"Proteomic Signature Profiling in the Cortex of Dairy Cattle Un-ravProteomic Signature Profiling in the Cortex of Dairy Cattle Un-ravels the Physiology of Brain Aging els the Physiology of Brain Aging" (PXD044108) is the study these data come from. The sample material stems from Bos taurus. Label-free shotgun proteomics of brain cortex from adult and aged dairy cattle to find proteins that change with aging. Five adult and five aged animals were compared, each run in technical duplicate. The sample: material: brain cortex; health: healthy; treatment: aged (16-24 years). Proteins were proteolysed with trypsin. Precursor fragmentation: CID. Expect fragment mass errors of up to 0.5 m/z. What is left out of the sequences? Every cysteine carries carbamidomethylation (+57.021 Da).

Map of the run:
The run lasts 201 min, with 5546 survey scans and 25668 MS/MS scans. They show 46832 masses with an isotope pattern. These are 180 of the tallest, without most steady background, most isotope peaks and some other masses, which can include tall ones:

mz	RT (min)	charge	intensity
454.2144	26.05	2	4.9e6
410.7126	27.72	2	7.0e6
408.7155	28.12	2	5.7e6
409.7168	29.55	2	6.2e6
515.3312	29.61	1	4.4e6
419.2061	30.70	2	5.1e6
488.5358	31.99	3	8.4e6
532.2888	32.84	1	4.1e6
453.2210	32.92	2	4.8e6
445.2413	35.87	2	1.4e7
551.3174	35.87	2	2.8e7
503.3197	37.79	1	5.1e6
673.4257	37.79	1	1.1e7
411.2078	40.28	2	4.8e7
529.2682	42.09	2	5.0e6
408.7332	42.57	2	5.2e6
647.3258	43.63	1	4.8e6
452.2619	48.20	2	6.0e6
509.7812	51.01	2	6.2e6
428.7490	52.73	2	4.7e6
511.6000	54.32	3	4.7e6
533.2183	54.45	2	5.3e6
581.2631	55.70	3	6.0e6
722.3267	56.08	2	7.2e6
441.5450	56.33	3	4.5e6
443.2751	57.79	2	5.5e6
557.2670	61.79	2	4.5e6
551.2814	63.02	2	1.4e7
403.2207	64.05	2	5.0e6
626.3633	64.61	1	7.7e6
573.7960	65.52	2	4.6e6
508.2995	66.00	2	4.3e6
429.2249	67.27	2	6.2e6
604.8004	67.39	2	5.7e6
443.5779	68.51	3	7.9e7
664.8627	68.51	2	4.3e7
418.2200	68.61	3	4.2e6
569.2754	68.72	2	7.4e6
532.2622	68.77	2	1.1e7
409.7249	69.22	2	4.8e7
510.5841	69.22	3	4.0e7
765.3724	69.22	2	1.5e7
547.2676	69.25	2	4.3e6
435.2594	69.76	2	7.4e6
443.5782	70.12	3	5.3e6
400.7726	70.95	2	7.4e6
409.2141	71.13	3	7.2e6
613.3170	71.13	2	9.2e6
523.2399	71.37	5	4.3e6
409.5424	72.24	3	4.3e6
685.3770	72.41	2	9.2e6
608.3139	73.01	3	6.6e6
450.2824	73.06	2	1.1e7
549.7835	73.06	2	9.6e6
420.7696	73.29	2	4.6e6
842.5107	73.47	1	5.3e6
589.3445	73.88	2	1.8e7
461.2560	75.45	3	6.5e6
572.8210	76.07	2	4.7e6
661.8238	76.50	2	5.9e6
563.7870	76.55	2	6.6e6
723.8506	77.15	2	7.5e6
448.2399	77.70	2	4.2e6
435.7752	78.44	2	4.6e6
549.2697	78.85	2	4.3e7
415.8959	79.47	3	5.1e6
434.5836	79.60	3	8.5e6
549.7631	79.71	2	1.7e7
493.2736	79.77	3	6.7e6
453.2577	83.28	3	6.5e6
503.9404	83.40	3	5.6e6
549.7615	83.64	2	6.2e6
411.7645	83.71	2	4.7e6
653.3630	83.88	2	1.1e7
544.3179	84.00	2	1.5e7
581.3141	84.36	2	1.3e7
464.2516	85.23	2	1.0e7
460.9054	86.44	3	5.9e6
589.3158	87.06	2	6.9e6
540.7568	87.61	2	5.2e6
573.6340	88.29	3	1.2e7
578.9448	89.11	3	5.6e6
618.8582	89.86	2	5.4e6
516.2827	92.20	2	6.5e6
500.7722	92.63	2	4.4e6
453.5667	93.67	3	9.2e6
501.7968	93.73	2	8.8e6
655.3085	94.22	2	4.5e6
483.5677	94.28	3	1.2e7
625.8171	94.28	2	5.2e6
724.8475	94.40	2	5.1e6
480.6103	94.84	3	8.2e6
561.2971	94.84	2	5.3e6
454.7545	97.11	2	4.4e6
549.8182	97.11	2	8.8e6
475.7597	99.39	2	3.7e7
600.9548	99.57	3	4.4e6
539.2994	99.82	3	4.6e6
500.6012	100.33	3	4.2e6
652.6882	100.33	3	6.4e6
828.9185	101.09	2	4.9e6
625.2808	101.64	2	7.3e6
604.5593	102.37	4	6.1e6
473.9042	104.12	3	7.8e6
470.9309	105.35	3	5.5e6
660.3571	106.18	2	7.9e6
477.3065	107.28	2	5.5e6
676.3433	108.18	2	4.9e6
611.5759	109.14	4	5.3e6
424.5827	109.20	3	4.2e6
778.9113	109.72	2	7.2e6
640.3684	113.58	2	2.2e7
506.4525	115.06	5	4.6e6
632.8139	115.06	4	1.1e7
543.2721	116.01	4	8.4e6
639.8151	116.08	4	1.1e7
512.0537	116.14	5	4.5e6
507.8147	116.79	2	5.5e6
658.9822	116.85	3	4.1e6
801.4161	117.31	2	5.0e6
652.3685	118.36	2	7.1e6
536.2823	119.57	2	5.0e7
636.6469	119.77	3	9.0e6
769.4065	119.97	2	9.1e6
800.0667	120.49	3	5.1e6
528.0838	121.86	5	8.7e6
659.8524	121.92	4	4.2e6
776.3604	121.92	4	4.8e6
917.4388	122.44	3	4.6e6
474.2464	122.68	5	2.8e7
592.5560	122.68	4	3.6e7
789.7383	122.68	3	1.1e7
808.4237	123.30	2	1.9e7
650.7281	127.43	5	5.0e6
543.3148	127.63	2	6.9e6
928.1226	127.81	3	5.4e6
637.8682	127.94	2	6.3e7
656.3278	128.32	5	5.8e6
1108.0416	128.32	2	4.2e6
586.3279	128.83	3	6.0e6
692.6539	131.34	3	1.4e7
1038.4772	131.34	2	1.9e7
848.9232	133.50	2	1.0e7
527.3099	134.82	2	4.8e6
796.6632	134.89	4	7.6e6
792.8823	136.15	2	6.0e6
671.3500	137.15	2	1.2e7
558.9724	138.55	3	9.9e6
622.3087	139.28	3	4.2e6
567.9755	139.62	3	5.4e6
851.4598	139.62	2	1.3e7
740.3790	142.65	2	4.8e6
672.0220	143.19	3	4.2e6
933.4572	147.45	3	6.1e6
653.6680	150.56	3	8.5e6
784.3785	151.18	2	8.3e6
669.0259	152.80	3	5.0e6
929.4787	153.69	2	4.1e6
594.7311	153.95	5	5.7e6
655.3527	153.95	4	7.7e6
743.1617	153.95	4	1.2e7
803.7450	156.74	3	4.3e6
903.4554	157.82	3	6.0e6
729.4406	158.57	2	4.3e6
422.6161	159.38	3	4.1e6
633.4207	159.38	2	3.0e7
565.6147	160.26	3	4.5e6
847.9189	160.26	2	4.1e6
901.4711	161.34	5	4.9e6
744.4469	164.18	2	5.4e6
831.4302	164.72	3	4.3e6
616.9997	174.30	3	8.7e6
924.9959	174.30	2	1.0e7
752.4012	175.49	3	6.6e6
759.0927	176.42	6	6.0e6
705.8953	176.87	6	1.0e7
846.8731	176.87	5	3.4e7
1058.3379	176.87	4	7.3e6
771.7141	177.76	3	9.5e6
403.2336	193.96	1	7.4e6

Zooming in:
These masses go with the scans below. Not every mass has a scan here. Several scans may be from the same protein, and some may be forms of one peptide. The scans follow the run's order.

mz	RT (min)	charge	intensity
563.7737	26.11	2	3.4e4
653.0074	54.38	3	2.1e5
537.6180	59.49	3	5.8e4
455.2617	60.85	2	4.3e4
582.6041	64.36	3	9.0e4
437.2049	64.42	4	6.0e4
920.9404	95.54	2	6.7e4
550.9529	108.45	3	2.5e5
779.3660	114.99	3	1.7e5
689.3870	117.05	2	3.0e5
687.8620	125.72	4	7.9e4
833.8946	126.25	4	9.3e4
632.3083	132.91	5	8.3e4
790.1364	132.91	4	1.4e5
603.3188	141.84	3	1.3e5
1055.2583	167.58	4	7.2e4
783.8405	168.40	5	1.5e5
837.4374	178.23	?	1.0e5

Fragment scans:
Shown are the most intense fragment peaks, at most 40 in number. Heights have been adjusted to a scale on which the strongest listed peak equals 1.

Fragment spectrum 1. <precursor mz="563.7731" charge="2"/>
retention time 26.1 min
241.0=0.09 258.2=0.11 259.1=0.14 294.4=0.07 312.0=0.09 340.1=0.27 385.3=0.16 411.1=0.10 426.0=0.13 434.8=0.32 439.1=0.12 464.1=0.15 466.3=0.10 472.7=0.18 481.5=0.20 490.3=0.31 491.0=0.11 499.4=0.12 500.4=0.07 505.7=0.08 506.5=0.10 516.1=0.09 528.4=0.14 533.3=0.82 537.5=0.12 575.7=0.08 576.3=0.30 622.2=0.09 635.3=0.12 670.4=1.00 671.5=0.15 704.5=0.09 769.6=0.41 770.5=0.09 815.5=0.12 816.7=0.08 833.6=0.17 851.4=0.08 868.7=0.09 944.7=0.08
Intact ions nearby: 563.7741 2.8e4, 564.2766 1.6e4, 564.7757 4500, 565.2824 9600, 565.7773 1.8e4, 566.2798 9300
Matched peaks: {"533.3": "y4+", "670.4": "y5+", "769.6": "y6+", "385.3": "y6++", "868.7": "y7+", "434.8": "y7++", "499.4": "y8++", "259.1": "b2+", "241.0": "b2-H2O+", "340.1": "b3-H2O+", "439.1": "b4-H2O+", "576.3": "b5-H2O+", "704.5": "b6-H2O+", "833.6": "b7-H2O+", "258.2": "y2-H2O+ or y4-H2O++", "490.3": "b8++ or y8-H2O++", "671.5": "y5+ iso1", "770.5": "y6+ iso1"}
Candidate peptides: {"EEVVHKEQE": 0.99}

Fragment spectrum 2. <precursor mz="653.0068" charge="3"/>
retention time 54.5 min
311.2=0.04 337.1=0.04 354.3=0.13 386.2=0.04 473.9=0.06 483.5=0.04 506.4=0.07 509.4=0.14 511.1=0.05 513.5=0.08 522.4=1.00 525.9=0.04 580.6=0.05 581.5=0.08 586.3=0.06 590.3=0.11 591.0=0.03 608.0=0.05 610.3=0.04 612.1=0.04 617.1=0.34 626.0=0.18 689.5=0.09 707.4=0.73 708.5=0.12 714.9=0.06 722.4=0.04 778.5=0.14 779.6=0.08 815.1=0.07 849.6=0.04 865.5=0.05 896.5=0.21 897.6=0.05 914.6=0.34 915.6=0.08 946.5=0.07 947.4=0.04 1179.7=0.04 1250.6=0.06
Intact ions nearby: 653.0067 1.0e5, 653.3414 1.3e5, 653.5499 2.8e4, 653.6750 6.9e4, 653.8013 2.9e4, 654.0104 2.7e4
Matched peaks: {"509.4": "y5+", "707.4": "y7+", "354.3": "y7++", "778.5": "y8+", "849.6": "y9+", "946.5": "y10+", "473.9": "y10++", "522.4": "y11++", "714.9": "y14++", "815.1": "y16++", "506.4": "b9++", "1179.7": "b11+", "590.3": "b11++", "1250.6": "b12+", "626.0": "b12++", "689.5": "y7-H2O+", "513.5": "y11-H2O++", "311.2": "b3-H2O+", "896.5": "b8-H2O+", "581.5": "b11-H2O++", "914.6": "y18++ or b8+", "708.5": "y7+ iso1", "897.6": "b8-H2O+ iso1", "947.4": "y10+ iso1"}
Candidate peptides: {"EAQAEKQEPPAAPTPPPAK": 0.99}

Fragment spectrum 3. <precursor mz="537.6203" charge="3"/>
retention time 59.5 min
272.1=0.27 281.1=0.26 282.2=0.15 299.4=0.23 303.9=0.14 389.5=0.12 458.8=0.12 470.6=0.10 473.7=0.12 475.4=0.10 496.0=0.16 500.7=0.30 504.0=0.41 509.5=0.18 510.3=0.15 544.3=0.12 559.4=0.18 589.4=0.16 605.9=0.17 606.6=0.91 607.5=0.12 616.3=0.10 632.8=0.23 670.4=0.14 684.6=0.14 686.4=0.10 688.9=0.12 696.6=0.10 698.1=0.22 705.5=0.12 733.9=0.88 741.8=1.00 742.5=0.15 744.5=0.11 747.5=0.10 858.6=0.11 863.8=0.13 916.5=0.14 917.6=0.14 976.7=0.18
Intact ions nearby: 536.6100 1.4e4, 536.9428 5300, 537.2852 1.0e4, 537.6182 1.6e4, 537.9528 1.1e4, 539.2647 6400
Matched peaks: {"509.5": "y5+", "606.6": "y6+", "303.9": "y6++", "863.8": "y8+", "976.7": "y9+", "632.8": "y12++", "698.1": "y13++", "741.8": "y14++", "747.5": "b7+", "858.6": "b8-H2O+", "607.5": "y6+ iso1"}
Candidate peptides: {"KSMSTVIEKPGGGYR isolated at M+1": 0.99}

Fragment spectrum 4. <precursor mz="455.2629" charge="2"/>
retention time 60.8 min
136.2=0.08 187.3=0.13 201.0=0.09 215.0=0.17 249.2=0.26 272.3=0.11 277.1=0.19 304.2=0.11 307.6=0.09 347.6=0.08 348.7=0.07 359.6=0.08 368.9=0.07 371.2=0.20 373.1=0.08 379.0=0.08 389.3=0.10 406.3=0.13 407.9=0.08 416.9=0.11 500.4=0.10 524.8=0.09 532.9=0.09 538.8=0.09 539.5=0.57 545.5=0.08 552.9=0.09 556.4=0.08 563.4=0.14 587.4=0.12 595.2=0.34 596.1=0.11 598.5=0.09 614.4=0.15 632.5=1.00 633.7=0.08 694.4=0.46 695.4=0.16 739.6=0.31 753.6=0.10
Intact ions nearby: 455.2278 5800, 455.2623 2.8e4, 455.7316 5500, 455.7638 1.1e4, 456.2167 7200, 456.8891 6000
Matched peaks: {"272.3": "y2+", "539.5": "y5+", "739.6": "y7+", "371.2": "b4+ or y3+"}
Candidate peptides: {"AVAEPAVPR": 0.90}

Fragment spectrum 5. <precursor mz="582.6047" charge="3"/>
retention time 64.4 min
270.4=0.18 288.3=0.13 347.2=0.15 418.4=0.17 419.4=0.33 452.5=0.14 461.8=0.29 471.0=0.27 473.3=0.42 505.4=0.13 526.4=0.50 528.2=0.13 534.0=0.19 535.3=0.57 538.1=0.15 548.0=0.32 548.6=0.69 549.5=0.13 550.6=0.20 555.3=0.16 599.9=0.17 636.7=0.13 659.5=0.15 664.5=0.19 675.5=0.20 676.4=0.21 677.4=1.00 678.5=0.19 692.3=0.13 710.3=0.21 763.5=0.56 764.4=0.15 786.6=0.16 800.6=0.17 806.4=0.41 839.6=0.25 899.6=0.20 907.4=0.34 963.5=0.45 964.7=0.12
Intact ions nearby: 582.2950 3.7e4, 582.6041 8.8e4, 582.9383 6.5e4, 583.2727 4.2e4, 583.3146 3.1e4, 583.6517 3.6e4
Matched peaks: {"288.3": "y2+", "419.4": "y3+", "548.6": "y4+", "677.4": "y5+", "806.4": "y6+", "907.4": "y7+", "710.3": "b6+", "839.6": "b7+", "471.0": "b8++", "535.3": "b9++", "599.9": "b10++", "664.5": "b11++", "786.6": "b13++", "800.6": "y13-H2O++", "461.8": "b8-H2O++", "526.4": "b9-H2O++", "549.5": "y4+ iso1", "678.5": "y5+ iso1"}
Candidate peptides: {"KHNLCGETEEEMIR": 0.99}

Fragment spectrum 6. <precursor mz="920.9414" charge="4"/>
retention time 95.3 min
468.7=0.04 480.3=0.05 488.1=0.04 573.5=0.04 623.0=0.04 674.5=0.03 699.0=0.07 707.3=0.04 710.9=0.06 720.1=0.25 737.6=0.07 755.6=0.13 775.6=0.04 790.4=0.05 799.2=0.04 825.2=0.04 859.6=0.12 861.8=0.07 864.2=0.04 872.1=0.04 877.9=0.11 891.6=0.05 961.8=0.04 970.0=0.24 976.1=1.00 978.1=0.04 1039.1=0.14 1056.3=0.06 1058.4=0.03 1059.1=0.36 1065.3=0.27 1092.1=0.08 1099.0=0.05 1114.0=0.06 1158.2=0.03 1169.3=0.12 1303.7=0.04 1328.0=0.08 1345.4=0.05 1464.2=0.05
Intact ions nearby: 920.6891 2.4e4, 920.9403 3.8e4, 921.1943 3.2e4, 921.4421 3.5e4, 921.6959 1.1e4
Matched peaks: {"623.0": "y11++", "720.1": "y13++", "799.2": "y15++", "1065.3": "y30+++", "488.1": "b5+", "755.6": "b8+", "970.0": "y27-H2O+++", "1059.1": "y30-H2O+++", "976.1": "y27+++ or b19-H2O++"}
Candidate peptides: {"AVSETPAVPPVSEDEDDDDDGTPPPVIAPRPEHTK isolated at M+1": 0.60}

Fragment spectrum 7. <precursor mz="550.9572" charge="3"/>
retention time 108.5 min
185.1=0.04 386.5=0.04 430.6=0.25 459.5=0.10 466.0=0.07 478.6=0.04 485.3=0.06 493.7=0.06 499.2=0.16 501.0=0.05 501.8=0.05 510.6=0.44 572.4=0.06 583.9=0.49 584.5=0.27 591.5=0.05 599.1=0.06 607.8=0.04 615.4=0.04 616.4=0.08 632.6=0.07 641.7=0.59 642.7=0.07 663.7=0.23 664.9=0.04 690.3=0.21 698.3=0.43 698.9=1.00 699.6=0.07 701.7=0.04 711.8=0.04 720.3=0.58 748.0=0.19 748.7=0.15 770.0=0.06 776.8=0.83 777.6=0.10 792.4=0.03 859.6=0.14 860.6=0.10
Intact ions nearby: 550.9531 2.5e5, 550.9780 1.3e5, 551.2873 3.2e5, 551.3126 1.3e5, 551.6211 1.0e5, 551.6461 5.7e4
Matched peaks: {"459.5": "y4+", "663.7": "y6+", "859.6": "y8+", "430.6": "y8++", "510.6": "y9++", "583.9": "y10++", "641.7": "y11++", "698.3": "y12++", "748.0": "y13++", "499.2": "y13+++", "776.8": "y14++", "485.3": "b5+", "632.6": "b6+", "792.4": "b7+", "615.4": "b6-NH3+", "616.4": "b12-H2O++"}
Candidate peptides: {"VGVNDFCPVGFGVKR": 0.90}

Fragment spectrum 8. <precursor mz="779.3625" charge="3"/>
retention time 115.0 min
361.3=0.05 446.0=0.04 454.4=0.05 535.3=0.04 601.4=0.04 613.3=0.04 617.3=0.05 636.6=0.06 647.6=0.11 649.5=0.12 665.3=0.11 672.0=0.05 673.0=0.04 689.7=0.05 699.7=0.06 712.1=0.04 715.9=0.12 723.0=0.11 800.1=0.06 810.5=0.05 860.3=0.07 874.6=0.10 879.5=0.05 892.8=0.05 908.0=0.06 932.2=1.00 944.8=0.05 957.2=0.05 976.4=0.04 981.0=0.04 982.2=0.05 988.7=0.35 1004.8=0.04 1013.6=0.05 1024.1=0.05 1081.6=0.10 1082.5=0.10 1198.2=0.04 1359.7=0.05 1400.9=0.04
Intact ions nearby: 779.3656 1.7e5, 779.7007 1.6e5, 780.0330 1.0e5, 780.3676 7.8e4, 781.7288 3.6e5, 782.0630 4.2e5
Matched peaks: {"535.3": "y4+", "649.5": "y5+", "879.5": "y7+", "647.6": "y11++", "810.5": "y14++", "874.6": "y15++", "932.2": "y16++", "988.7": "y17++", "1024.1": "y18++", "361.3": "b4+", "976.4": "y9-NH3+", "1081.6": "y19++ or b20++"}
Candidate peptides: {"SSDAIDQINVHYGGVMNLCSR": 0.99}

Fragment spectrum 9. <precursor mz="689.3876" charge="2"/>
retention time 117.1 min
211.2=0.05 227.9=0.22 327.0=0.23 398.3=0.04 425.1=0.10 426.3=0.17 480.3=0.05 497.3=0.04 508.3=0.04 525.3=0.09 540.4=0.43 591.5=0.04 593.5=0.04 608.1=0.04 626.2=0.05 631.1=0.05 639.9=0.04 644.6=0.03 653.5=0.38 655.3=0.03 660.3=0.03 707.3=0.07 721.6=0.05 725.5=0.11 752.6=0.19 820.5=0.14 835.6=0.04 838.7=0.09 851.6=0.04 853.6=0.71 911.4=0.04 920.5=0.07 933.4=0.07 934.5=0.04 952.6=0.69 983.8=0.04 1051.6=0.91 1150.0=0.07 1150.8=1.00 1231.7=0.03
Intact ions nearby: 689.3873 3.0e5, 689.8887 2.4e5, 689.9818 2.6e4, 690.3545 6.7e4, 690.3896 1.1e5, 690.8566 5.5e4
Matched peaks: {"425.1": "y3+", "540.4": "y4+", "653.5": "y5+", "752.6": "y6+", "853.6": "y7+", "952.6": "y8+", "1051.6": "y9+", "1150.8": "y10+", "639.9": "y11++", "227.9": "b2+", "327.0": "b3+", "426.3": "b4+", "525.3": "b5+", "725.5": "b7+", "838.7": "b8+", "1231.7": "b11+", "835.6": "y7-H2O+", "631.1": "y11-H2O++", "211.2": "b2-NH3+", "508.3": "b5-NH3+", "820.5": "b8-H2O+", "398.3": "a4+", "497.3": "a5+"}
Candidate peptides: {"VQVVVTVLDYDK": 0.99}

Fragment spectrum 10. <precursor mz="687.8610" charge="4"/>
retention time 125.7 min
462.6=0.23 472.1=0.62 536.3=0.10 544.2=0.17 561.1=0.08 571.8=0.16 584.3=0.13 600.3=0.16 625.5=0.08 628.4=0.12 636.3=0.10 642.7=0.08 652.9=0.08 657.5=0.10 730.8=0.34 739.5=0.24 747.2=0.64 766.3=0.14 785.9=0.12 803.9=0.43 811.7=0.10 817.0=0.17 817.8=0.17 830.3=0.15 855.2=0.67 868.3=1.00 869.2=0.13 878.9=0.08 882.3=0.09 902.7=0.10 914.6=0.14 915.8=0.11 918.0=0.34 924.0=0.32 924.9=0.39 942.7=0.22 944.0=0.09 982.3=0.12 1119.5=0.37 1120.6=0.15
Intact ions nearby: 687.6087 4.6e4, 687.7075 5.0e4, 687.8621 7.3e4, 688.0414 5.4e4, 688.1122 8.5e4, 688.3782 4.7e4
Matched peaks: {"914.6": "y8+", "571.8": "y10++", "628.4": "y11++", "785.9": "y14++", "830.3": "b7+", "747.2": "b14++", "803.9": "b15++", "918.0": "b17++", "868.3": "b16++ or b24+++"}
Candidate peptides: {"PRPPRPEPPPGLMALEVPEPLSEDK": 0.45, "NALKQETEVELYN[Deamidated]EFPEPIKLDK": 0.25}

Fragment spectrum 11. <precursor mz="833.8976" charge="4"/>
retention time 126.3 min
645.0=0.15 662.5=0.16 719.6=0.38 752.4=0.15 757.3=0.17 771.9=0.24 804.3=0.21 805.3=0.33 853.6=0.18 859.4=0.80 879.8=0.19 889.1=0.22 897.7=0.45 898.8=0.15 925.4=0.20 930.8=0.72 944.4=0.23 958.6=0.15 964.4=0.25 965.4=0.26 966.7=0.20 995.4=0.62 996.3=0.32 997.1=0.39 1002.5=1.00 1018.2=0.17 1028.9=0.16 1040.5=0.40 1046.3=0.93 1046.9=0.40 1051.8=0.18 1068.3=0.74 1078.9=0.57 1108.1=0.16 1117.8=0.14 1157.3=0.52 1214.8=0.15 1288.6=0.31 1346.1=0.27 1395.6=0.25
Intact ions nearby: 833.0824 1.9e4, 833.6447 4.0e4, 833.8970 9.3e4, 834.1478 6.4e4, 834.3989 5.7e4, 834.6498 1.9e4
Matched peaks: {"662.5": "y5+", "889.1": "y14++", "1018.2": "y16++", "1068.3": "y17++", "1288.6": "y21++", "859.4": "y21+++", "1346.1": "y22++", "897.7": "y22+++", "1395.6": "y23++", "930.8": "y23+++", "1002.5": "y25+++", "1046.3": "y26+++", "1078.9": "y27+++", "757.3": "b7+", "944.4": "b9-NH3+ or y15-H2O++"}
Candidate peptides: {"VPMNTVDFGHVTEEWRDLQ[Deamidated]SAEKEEQEK": 0.40, "VPMNTVDFGHVTEEWRDLQSAEKEEQ[Deamidated]EK": 0.35, "VPMNTVDFGHVTEEWR[Deamidated]DLQSAEKEEQEK": 0.10}

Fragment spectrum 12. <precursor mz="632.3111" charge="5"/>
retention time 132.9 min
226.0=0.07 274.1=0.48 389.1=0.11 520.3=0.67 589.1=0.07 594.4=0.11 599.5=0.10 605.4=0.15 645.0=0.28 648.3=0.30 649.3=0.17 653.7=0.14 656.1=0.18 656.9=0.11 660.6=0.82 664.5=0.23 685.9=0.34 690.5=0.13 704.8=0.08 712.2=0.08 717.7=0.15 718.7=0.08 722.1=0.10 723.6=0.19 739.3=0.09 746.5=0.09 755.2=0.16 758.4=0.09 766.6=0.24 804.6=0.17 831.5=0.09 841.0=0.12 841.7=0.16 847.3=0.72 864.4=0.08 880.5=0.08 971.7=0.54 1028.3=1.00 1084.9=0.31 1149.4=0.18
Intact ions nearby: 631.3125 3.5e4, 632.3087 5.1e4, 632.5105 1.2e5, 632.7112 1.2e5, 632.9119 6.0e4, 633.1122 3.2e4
Matched peaks: {"274.1": "y2+", "389.1": "y3+", "520.3": "y4+", "664.5": "b11++", "864.4": "b14++", "971.7": "b16++", "648.3": "b16+++", "1028.3": "b17++", "685.9": "b17+++", "1084.9": "b18++", "723.6": "b18+++", "1149.4": "b19++", "766.6": "b19+++", "804.6": "b20+++", "847.3": "b21+++", "880.5": "b22+++"}
Candidate peptides: {"KHNLCGETEEEMIRVDILENQVMDVR": 0.99}

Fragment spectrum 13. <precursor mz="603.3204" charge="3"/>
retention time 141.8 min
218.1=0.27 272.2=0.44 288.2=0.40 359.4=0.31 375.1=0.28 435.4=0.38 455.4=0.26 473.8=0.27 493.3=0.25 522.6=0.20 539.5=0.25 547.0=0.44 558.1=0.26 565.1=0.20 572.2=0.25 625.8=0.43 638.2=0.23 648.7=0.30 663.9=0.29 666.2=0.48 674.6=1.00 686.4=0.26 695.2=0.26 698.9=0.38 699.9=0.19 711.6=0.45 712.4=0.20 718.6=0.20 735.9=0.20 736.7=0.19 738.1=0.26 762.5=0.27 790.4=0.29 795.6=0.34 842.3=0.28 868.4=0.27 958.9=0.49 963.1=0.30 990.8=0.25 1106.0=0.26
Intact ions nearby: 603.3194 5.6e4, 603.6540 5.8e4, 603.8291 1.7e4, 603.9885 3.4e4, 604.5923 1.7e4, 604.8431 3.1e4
Matched peaks: none made
Candidate peptides: unidentified

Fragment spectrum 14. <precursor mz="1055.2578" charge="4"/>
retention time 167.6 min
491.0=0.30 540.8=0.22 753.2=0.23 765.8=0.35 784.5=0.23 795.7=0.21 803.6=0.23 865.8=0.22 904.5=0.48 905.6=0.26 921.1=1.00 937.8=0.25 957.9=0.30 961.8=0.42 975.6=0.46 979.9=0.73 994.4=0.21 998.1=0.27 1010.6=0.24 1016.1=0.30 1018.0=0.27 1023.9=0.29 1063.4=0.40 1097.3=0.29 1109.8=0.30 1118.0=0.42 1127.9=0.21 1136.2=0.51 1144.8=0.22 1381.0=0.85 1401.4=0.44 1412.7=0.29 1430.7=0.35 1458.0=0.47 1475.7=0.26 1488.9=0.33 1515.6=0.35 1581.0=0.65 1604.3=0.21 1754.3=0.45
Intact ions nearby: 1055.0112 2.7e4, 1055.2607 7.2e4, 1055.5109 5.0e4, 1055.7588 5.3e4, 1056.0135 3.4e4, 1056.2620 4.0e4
Matched peaks: {"803.6": "y7+", "904.5": "y8+", "1063.4": "y18++", "1381.0": "y24++", "921.1": "y24+++", "1581.0": "y28++", "998.1": "b18++", "753.2": "b20+++", "1016.1": "b27+++", "905.6": "y8+ iso1"}
Candidate peptides: {"NADEKELQEIASEPDSTHVYN[Deamidated]VAEFDLMHTVVESLTR": 0.40, "NADEKELQEIASEPDSTHVYNVAEFDLMHTVVESLTR isolated at M+1": 0.35}

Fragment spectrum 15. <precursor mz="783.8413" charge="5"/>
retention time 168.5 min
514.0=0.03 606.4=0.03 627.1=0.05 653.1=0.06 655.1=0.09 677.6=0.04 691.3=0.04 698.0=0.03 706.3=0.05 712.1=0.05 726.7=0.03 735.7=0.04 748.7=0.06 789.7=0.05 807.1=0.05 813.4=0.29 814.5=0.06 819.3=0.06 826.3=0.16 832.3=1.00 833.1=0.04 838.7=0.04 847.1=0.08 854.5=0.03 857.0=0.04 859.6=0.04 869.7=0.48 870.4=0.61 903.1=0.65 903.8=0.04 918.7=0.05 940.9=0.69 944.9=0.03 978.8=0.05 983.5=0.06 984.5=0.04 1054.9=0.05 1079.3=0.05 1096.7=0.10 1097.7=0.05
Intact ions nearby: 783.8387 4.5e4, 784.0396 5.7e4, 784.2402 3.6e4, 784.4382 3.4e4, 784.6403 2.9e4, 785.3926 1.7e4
Matched peaks: {"832.3": "y22+++", "983.5": "b9+", "1096.7": "b10+", "655.1": "b12++", "869.7": "b8+ or y23+++", "984.5": "b9+ iso1", "1097.7": "b10+ iso1"}
Candidate peptides: {"IDGVEQLNNILVIGMTNRPDLIDEALLRPGRLEVK isolated at M+1": 0.25}

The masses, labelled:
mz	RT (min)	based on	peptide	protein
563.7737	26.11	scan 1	EEVVHKEQE	EIF4H
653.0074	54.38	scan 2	EAQAEKQEPPAAPTPPPAK	CEND1
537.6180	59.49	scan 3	KSMSTVIEKPGGGYR isolated at M+1	ATP2B4
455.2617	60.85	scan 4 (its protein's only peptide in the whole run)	AVAEPAVPR	NCKIPSD (rests on one peptide)
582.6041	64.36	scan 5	KHNLCGETEEEMIR	GSTM1
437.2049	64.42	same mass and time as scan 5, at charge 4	KHNLCGETEEEMIR	GSTM1
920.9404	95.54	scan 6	AVSETPAVPPVSEDEDDDDDGTPPPVIAPRPEHTK isolated at M+1 (uncertain)	PAK1, if the peptide is right
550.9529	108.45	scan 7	VGVNDFCPVGFGVKR	BGN
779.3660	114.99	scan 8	SSDAIDQINVHYGGVMNLCSR	ATP2B4
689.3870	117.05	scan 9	VQVVVTVLDYDK	SYT1
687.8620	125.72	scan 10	PRPPRPEPPPGLMALEVPEPLSEDK (only a guess)	-
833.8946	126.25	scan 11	VPMNTVDFGHVTEEWRDLQ[Deamidated]SAEKEEQEK (site uncertain)	SYT1
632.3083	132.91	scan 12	KHNLCGETEEEMIRVDILENQVMDVR	GSTM1
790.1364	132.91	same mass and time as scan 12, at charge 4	KHNLCGETEEEMIRVDILENQVMDVR	GSTM1
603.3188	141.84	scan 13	unassigned	-
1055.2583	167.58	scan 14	NADEKELQEIASEPDSTHVYN[Deamidated]VAEFDLMHTVVESLTR (only a guess)	COL14A1, if the peptide is right
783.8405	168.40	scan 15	IDGVEQLNNILVIGMTNRPDLIDEALLRPGRLEVK isolated at M+1 (only a guess)	NSF, if the peptide is right
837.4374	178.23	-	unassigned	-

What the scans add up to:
- Scans 3 and 8: 2 peptides of Plasma membrane calcium-transporting ATPase 4 (ATP2B4, D3K0R6). These scans cover residues 37-57 and 573-587 of its 1207 residues.
- Scans 5 and 12: 2 peptides of Glutathione S-transferase Mu 1 (GSTM1, Q9N0V4). These scans cover residues 83-108 of its 218 residues.
- Scans 9 and 11: 2 peptides of Synaptotagmin-1 (SYT1, P48018). These scans cover residues 246-273 and 356-367 of its 422 residues.